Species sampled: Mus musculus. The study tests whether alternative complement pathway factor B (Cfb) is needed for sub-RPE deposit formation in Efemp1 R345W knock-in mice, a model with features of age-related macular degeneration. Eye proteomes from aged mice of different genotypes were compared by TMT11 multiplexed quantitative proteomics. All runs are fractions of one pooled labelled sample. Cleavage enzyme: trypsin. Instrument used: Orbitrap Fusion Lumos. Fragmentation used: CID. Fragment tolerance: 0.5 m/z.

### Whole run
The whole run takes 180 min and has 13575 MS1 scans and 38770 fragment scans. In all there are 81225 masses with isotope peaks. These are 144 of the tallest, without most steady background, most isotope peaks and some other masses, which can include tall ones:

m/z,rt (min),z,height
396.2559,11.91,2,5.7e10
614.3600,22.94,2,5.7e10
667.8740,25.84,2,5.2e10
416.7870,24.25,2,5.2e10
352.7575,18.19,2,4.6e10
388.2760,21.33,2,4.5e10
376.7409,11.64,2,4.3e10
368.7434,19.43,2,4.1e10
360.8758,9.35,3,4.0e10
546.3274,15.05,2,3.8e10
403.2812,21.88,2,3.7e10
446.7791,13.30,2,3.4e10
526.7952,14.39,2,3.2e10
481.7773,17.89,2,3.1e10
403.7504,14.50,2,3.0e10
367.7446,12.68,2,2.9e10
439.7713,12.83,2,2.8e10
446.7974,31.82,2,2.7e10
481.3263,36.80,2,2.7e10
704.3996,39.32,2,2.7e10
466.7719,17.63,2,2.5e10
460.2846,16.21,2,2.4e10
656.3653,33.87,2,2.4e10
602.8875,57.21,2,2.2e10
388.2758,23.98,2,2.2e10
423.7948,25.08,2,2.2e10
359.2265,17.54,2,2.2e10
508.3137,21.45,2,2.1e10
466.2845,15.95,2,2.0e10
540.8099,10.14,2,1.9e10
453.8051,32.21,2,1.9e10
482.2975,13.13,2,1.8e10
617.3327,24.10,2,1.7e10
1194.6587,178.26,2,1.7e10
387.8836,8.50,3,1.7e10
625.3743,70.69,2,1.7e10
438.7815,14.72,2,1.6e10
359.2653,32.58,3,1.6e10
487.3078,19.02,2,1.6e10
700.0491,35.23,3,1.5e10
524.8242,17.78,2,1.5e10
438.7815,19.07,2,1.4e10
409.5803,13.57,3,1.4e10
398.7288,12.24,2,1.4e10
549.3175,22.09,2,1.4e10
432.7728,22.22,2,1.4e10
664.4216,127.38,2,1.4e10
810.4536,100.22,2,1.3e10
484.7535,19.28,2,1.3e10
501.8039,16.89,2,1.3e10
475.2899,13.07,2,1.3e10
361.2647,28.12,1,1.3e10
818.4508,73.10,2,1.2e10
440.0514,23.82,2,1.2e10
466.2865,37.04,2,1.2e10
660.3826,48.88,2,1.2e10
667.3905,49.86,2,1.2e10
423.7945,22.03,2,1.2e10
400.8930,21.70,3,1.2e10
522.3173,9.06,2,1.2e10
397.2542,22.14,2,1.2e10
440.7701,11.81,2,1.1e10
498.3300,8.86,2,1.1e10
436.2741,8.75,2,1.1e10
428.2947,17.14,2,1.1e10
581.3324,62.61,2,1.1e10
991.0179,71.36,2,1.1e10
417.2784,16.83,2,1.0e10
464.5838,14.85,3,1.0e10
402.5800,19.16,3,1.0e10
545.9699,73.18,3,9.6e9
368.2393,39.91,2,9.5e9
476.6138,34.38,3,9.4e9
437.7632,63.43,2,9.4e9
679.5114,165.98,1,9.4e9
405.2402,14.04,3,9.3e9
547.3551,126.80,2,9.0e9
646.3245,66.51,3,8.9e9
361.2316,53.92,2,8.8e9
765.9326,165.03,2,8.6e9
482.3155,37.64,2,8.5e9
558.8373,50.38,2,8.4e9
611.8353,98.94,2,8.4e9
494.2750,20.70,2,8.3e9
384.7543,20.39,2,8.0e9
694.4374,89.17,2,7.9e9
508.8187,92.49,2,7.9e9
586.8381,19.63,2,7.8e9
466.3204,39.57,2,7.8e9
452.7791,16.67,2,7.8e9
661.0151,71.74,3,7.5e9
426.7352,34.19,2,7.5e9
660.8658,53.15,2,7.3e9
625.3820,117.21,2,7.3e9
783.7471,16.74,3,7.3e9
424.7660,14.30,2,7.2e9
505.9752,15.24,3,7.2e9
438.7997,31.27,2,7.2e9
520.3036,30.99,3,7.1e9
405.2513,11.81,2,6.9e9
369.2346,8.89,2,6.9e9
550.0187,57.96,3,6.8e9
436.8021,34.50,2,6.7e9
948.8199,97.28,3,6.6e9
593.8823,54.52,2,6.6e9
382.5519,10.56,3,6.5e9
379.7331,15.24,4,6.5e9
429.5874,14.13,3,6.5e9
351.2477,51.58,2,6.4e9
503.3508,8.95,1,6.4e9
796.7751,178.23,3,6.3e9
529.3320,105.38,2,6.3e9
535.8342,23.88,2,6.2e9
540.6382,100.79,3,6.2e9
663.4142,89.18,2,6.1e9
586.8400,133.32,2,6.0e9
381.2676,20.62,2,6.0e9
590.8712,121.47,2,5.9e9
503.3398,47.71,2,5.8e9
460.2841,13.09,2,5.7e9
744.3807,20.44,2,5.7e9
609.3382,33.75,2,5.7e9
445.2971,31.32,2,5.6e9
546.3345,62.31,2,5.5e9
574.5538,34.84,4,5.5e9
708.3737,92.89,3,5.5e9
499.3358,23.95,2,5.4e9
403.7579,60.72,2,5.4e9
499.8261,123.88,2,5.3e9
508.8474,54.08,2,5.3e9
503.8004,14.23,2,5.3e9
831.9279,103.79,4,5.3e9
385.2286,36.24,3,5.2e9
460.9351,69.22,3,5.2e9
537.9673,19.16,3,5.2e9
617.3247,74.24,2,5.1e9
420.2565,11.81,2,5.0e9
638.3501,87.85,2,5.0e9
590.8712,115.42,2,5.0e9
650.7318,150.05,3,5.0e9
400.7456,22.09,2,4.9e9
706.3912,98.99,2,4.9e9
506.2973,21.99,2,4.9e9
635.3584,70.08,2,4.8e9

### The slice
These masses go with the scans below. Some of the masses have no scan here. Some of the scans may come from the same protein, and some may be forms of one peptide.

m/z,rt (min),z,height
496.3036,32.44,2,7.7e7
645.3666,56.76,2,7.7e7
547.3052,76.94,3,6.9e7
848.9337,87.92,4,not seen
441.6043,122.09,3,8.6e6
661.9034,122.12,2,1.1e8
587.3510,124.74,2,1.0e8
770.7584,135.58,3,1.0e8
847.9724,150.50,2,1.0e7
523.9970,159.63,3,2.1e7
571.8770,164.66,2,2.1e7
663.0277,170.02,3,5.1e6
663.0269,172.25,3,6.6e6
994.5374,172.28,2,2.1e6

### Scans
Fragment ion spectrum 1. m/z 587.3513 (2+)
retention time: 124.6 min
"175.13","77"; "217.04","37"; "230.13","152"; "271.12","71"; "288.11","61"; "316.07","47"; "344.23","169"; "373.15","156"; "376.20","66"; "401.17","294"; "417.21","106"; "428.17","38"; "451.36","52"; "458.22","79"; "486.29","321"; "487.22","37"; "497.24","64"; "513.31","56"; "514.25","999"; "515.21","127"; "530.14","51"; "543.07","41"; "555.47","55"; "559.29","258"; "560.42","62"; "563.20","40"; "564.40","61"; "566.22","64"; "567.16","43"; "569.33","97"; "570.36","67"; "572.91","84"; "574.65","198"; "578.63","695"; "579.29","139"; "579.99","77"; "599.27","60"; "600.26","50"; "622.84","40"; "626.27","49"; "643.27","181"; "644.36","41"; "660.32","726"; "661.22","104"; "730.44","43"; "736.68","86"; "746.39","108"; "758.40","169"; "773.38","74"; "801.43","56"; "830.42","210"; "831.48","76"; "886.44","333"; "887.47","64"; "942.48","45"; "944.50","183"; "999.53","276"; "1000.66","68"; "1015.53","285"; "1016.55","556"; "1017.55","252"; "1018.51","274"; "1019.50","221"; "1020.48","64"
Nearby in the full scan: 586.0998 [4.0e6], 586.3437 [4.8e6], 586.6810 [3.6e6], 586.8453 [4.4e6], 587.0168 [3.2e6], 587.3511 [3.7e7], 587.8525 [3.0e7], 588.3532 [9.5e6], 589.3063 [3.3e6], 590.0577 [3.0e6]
Top hit: [+229.1629]-NGIPFQLR - 0.99
From: Glutathione S-transferase theta-3 (Gstt3, Q99L20)
Identified fragments: 175.13 y1 | 271.12 y2-NH3 | 288.11 y2 | 316.07 a1 | 344.23 b1 | 373.15 a2 | 401.17 b2 | 486.29 a3 | 497.24 b3-NH3 | 514.25 b3 | 515.21 b3 13C | 563.20 y4 | 578.63 precursor-H2O^2 | 579.29 precursor-NH3^2 | 643.27 y5-NH3 | 644.36 y5-NH3 13C | 660.32 y5 | 661.22 y5 13C | 730.44 a5 | 758.40 b5 | 773.38 y6 | 830.42 y7 | 831.48 y7 13C | 886.44 b6 | 887.47 b6 13C | 999.53 b7 | 1000.66 b7 13C

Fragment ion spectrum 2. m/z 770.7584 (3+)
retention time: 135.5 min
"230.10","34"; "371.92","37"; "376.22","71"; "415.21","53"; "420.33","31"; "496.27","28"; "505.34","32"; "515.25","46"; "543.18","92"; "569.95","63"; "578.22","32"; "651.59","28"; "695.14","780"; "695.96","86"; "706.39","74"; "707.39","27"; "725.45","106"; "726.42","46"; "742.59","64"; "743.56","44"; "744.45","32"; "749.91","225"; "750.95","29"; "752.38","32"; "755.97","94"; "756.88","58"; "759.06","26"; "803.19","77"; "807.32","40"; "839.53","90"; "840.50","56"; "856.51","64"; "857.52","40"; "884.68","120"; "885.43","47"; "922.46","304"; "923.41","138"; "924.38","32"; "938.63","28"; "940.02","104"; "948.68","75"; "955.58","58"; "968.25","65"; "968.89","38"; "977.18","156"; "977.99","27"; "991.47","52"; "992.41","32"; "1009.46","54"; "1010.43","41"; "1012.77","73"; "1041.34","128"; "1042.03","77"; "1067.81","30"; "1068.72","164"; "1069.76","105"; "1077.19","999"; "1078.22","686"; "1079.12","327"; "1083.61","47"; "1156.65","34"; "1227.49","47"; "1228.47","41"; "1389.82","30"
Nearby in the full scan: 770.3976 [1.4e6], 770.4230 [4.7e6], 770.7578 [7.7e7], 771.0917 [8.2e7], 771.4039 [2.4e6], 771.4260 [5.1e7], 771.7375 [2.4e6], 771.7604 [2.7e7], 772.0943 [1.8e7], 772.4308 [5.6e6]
Top hit: [+229.1629]-GQQYTDSFAQVNPLRK[+229.1629] - 0.99
From: Glutathione S-transferase theta-3 (Gstt3, Q99L20)
Identified fragments: 371.92 y4^2 | 376.22 y1 | 415.21 b2 | 543.18 b3 | 651.59 y9^2 | 695.14 y10^2 | 706.39 b4 | 707.39 b4 13C | 725.45 y4-NH3 | 726.42 y4-NH3 13C | 742.59 y4 | 752.38 y11^2 | 803.19 y12^2 | 807.32 b5 | 839.53 y5-NH3 | 840.50 y5-NH3 13C | 856.51 y5 | 857.52 y5 13C | 884.68 y13^2 | 922.46 b6 | 923.41 b6 13C | 938.63 y6-NH3 | 948.68 y14^2 | 955.58 y6 | 968.25 b15^2 | 991.47 b7-H2O | 1009.46 b7 | 1010.43 b7 13C | 1012.77 y15^2 | 1083.61 y7 | 1156.65 b8 | 1227.49 b9 | 1228.47 b9 13C

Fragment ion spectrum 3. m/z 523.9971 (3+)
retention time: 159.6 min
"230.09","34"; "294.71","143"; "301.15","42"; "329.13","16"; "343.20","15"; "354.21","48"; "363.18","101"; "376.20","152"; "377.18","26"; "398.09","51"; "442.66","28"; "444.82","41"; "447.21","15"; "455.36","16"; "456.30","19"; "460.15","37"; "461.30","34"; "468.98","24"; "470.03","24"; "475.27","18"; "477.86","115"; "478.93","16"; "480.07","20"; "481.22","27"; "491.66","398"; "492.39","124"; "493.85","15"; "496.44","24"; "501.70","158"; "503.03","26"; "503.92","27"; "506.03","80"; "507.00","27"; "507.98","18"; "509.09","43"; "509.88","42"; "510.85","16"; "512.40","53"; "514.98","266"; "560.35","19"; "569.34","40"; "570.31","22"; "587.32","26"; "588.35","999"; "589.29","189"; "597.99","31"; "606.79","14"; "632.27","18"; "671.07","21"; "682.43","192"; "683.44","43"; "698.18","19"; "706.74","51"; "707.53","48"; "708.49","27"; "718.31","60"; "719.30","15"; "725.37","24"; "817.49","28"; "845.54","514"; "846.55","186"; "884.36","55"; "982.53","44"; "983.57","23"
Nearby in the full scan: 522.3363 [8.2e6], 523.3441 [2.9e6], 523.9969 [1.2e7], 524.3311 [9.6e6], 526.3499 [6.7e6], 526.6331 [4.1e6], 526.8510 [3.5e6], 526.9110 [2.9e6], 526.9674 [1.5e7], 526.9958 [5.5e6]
Top hit: [+229.1629]-LILLYHPDK[+229.1629] - 0.99
From: DnaJ homolog subfamily C member 24 (Dnajc24, Q91ZF0)
Identified fragments: 294.71 y3^2 | 343.20 b1 | 363.18 y4^2 | 376.20 y1 | 377.18 y1 13C | 444.82 y5^2 | 456.30 b2 | 491.66 b6^2 | 501.70 y6^2 | 569.34 b3 | 588.35 y3 | 589.29 y3 13C | 597.99 b8^2 | 682.43 b4 | 683.44 b4 13C | 725.37 y4 | 845.54 b5 | 846.55 b5 13C | 982.53 b6 | 983.57 b6 13C

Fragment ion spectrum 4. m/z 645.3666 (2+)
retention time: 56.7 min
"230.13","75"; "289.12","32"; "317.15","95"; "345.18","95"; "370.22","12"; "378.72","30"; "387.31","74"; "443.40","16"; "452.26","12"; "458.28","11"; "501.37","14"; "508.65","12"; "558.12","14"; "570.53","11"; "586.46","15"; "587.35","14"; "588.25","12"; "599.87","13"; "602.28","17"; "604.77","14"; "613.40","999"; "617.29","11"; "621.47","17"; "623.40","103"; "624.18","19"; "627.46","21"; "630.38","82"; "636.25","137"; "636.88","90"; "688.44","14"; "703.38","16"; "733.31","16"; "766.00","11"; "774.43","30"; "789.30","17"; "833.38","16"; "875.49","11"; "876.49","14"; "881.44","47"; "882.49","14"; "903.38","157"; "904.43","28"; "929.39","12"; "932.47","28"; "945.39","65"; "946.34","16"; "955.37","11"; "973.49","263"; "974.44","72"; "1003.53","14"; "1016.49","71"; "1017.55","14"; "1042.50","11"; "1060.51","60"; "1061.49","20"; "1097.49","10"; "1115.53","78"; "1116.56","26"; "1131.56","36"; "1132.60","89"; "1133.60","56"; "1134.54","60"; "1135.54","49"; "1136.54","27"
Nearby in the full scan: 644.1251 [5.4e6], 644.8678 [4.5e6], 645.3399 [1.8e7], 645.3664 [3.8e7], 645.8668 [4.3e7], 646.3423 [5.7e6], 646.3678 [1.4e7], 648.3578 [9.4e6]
Top hit: [+229.1629]-SPSTTAELVR - 0.99
From: AHNAK nucleoprotein 2 (Ahnak2, A0A7N9VR94)
Identified fragments: 289.12 a1 | 317.15 b1 | 345.18 y6^2 | 387.31 y3 | 636.25 precursor-H2O^2 | 774.43 b6 | 903.38 b7 | 904.43 b7 13C | 973.49 y9 | 974.44 y9 13C | 1016.49 b8 | 1017.55 b8 13C | 1115.53 b9 | 1116.56 b9 13C

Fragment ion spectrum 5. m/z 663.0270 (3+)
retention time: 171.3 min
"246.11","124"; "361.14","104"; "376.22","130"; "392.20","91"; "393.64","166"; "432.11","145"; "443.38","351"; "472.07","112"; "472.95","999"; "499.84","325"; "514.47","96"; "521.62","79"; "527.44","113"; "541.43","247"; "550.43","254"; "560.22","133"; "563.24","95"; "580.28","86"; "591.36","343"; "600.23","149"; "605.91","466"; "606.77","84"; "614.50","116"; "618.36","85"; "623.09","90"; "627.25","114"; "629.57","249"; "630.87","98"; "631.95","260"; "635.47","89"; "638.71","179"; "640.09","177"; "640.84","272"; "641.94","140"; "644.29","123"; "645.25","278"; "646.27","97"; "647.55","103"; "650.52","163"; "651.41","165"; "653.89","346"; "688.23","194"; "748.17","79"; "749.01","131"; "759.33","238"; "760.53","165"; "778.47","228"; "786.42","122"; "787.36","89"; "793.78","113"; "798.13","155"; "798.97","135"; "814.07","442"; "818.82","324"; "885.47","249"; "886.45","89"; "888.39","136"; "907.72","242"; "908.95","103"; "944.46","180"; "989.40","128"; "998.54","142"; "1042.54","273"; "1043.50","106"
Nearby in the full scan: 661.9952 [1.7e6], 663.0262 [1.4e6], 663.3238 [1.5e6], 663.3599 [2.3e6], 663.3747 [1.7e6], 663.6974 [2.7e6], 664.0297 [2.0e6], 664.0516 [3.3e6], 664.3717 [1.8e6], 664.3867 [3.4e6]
Top hit: [+229.1629]-DTVQLVITEAQQADAR - 0.90
From: Laminin subunit gamma-2 (Lamc2, Q61092)
Identified fragments: 246.11 y2 | 361.14 y3 | 432.11 y4 | 443.38 b6^2 | 499.84 b7^2 | 550.43 b8^2 | 560.22 y5 | 605.91 b9-H2O^2 | 650.52 b10^2 | 688.23 y6 | 759.33 y7 | 778.47 b12^2 | 786.42 b5 | 814.07 b13^2 | 885.47 b6 | 886.45 b6 13C | 888.39 y8 | 989.40 y9 | 998.54 b7

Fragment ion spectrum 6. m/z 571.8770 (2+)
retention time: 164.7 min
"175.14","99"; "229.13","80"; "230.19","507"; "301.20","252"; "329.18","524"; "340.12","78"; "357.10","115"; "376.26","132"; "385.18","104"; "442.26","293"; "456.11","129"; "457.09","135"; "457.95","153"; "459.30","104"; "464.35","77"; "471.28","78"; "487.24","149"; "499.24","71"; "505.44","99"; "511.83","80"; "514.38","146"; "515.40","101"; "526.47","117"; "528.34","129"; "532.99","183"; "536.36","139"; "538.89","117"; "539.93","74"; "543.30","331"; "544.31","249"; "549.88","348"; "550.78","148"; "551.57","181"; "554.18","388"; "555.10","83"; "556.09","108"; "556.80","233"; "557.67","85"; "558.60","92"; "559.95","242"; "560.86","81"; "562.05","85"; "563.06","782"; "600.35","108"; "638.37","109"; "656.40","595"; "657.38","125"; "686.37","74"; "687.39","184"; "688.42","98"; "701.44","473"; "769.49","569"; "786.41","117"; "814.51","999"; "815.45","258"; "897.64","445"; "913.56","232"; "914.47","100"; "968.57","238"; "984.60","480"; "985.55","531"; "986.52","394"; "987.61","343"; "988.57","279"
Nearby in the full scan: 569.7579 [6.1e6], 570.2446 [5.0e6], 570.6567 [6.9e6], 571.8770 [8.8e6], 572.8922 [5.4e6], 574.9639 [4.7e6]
Top hit: [+229.1629]-VLTLLQAR - 0.99
From: Myosin-7B (Myh7b, A2AQP0)
Identified fragments: 175.14 y1 | 229.13 y2-NH3 | 301.20 a1 | 329.18 b1 | 357.10 y3-NH3 | 442.26 b2 | 487.24 y4 | 543.30 b3 | 563.06 precursor-H2O^2 | 600.35 y5 | 638.37 b4-H2O | 656.40 b4 | 657.38 b4 13C | 701.44 y6 | 769.49 b5 | 814.51 y7 | 815.45 y7 13C | 897.64 b6 | 968.57 b7

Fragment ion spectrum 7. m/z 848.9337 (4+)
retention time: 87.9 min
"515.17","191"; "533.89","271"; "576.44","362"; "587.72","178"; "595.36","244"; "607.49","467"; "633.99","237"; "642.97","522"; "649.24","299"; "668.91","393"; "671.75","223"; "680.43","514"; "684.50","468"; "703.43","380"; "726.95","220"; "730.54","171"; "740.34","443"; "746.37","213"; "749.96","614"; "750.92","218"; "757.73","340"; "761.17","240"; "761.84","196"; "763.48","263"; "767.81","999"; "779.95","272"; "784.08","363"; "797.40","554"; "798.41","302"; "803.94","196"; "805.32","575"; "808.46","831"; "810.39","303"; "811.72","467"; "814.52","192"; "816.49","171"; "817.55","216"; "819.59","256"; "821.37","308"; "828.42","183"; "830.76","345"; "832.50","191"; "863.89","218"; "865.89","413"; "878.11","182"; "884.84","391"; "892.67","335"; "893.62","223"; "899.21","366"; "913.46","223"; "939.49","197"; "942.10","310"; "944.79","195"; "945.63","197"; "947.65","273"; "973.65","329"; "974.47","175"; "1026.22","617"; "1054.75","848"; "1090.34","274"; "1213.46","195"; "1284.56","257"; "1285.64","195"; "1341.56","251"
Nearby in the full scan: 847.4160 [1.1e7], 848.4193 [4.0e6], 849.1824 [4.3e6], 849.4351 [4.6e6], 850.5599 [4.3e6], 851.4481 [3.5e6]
Top hit: unidentified

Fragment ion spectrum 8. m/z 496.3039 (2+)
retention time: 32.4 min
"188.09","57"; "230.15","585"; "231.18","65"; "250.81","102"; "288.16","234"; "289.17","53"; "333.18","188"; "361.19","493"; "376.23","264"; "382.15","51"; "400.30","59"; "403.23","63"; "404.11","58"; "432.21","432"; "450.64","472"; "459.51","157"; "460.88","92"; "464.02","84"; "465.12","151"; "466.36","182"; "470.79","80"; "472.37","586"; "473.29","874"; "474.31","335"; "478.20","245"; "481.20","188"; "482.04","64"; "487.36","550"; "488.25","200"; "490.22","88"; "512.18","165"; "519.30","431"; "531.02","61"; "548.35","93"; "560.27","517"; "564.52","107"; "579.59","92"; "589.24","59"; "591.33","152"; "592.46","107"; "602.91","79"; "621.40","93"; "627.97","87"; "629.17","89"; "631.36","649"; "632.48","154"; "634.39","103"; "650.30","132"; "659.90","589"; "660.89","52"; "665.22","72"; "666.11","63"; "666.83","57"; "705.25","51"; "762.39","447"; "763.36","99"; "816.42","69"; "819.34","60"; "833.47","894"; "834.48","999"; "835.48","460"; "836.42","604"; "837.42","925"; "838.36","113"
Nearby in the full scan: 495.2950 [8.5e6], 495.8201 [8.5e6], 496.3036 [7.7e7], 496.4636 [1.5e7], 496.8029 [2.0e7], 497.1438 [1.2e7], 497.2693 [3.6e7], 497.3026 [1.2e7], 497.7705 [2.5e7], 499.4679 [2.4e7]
Top hit: unknown

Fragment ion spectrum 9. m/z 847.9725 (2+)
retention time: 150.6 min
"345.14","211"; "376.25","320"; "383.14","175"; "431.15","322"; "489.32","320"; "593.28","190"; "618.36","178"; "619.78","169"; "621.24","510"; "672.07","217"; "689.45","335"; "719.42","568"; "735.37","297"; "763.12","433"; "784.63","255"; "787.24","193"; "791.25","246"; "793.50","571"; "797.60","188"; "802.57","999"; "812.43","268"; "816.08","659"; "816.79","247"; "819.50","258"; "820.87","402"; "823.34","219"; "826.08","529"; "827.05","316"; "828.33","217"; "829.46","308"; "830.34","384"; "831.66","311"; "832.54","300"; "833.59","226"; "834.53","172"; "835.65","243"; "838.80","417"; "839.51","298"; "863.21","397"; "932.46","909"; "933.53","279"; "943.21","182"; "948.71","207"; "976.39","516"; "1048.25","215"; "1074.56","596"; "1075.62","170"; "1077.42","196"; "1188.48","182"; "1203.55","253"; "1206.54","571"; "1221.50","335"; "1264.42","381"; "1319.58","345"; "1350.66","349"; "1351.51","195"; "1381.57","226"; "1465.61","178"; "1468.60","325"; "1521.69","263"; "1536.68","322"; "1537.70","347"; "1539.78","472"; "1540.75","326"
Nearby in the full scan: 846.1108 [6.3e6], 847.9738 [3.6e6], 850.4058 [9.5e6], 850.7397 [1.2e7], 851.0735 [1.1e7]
Top hit: [+229.1629]-DFENQITELK[+229.1629] - 0.99
From: CDK5 regulatory subunit-associated protein 2 (Cdk5rap2, Q8K389)
Identified fragments: 345.14 b1 | 376.25 y1 | 489.32 y2 | 593.28 a3 | 618.36 y3 | 621.24 b3 | 719.42 y4 | 735.37 b4 | 838.80 precursor-H2O^2 | 863.21 b5 | 976.39 b6 | 1074.56 y7 | 1075.62 y7 13C | 1077.42 b7 | 1188.48 b8-H2O | 1203.55 y8 | 1206.54 b8 | 1319.58 b9 | 1350.66 y9 | 1351.51 y9 13C

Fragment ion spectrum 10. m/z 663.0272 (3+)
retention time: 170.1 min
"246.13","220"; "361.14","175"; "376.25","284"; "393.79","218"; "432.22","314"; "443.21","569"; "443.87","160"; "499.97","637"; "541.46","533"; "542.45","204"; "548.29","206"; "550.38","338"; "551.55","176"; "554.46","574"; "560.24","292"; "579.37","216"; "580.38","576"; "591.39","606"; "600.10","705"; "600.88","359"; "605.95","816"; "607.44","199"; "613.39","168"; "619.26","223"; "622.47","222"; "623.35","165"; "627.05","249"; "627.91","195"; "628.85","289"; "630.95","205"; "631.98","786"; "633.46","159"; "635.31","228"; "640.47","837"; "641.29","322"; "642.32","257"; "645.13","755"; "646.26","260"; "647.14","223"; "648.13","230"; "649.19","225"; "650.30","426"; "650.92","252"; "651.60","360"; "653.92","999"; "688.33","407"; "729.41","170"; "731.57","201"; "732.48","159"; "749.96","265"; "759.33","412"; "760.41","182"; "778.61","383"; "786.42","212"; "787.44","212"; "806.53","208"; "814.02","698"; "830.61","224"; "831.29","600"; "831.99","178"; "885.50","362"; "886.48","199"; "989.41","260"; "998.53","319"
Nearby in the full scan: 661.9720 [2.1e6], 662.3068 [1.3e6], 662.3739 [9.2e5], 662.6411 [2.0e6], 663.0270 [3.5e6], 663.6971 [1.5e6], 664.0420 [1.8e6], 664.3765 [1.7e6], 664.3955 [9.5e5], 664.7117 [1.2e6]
Same precursor as scan 5. Recurring here: that scan's b13^2, y2, y3, y4, y5, y6, y7 and y9.
Top hit: [+229.1629]-DTVQLVITEAQQADAR - 0.90
From: Laminin subunit gamma-2 (Lamc2, Q61092)
Identified fragments: 246.13 y2 | 361.14 y3 | 432.22 y4 | 541.46 b8-H2O^2 | 550.38 b8^2 | 560.24 y5 | 605.95 b9-H2O^2 | 650.30 b10^2 | 688.33 y6 | 759.33 y7 | 760.41 y7 13C | 778.61 b12^2 | 786.42 b5 | 814.02 b13^2 | 885.50 b6 | 886.48 b6 13C | 989.41 y9 | 998.53 b7

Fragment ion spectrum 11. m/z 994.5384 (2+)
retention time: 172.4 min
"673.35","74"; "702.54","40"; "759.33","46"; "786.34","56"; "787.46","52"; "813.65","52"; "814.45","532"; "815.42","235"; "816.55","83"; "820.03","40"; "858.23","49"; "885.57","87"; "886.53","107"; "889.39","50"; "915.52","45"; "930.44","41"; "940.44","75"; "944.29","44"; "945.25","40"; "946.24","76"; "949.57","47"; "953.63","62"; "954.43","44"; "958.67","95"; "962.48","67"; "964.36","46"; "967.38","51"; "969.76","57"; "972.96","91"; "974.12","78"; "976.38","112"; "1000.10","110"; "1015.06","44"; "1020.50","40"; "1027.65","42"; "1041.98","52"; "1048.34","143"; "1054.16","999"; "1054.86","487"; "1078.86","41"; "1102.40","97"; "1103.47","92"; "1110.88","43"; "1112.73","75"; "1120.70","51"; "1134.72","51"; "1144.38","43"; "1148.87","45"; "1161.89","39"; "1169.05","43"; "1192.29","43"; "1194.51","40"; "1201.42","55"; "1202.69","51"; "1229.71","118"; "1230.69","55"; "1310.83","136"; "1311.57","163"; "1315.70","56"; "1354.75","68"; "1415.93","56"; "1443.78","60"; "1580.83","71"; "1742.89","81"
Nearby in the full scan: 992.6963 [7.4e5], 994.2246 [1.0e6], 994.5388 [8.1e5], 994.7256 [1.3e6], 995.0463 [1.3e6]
Top hit: [+229.1629]-DTVQLVITEAQQADAR picked at isotope +1 - 0.25; or something else - 0.75
From: Laminin subunit gamma-2 (Lamc2, Q61092), if the peptide is right
Identified fragments: 673.35 b4 | 759.33 y7 | 786.34 b5 | 885.57 b6 | 1102.40 y10

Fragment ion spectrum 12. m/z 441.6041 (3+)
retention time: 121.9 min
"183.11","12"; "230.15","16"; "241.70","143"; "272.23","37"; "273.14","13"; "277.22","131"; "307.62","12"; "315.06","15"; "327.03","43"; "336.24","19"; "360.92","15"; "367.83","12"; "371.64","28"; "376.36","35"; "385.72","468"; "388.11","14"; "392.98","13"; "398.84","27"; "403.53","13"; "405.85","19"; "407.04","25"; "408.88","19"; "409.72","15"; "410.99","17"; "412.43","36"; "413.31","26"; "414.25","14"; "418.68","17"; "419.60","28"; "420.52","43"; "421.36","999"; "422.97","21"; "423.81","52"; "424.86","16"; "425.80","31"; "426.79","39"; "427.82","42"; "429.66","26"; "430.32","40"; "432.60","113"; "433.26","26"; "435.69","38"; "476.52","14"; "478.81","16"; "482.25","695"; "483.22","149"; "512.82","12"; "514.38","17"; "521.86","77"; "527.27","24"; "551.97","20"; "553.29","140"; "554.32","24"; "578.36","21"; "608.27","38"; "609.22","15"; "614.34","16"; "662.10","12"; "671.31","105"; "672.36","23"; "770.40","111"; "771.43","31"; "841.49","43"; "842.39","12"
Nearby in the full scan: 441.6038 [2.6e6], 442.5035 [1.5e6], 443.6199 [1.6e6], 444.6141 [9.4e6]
Top hit: [+229.1629]-PSLSGVAPLPR - 0.99
From: Host cell factor 1 (Hcfc1, Q61191)
Identified fragments: 241.70 y4^2 | 272.23 y2 | 277.22 y5^2 | 385.72 b6^2 | 398.84 y8^2 | 421.36 b7^2 | 482.25 y4 | 483.22 y4 13C | 527.27 b3 | 553.29 y5 | 554.32 y5 13C | 671.31 b5 | 672.36 b5 13C | 770.40 b6 | 771.43 b6 13C | 841.49 b7 | 842.39 b7 13C

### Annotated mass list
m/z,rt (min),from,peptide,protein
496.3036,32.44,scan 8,not assigned,-
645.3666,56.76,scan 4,[+229.1629]-SPSTTAELVR,Ahnak2
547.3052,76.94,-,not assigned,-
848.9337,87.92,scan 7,not assigned,-
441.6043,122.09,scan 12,[+229.1629]-PSLSGVAPLPR,Hcfc1
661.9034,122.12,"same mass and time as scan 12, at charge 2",[+229.1629]-PSLSGVAPLPR,Hcfc1
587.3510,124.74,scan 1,[+229.1629]-NGIPFQLR,Gstt3
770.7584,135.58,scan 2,[+229.1629]-GQQYTDSFAQVNPLRK[+229.1629],Gstt3
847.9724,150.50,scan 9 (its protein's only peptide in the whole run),[+229.1629]-DFENQITELK[+229.1629],Cdk5rap2 (rests on one peptide)
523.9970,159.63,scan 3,[+229.1629]-LILLYHPDK[+229.1629],Dnajc24
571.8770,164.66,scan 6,[+229.1629]-VLTLLQAR,Myh7b
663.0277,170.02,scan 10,[+229.1629]-DTVQLVITEAQQADAR,Lamc2
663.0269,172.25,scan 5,[+229.1629]-DTVQLVITEAQQADAR,Lamc2
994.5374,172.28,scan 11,[+229.1629]-DTVQLVITEAQQADAR picked at isotope +1 (only a guess),"Lamc2, if the peptide is right"

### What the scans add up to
- Scans 1 and 2: 2 peptides of Glutathione S-transferase theta-3 (Gstt3, Q99L20). These scans cover residues 24-31 and 38-53 of its 241 residues.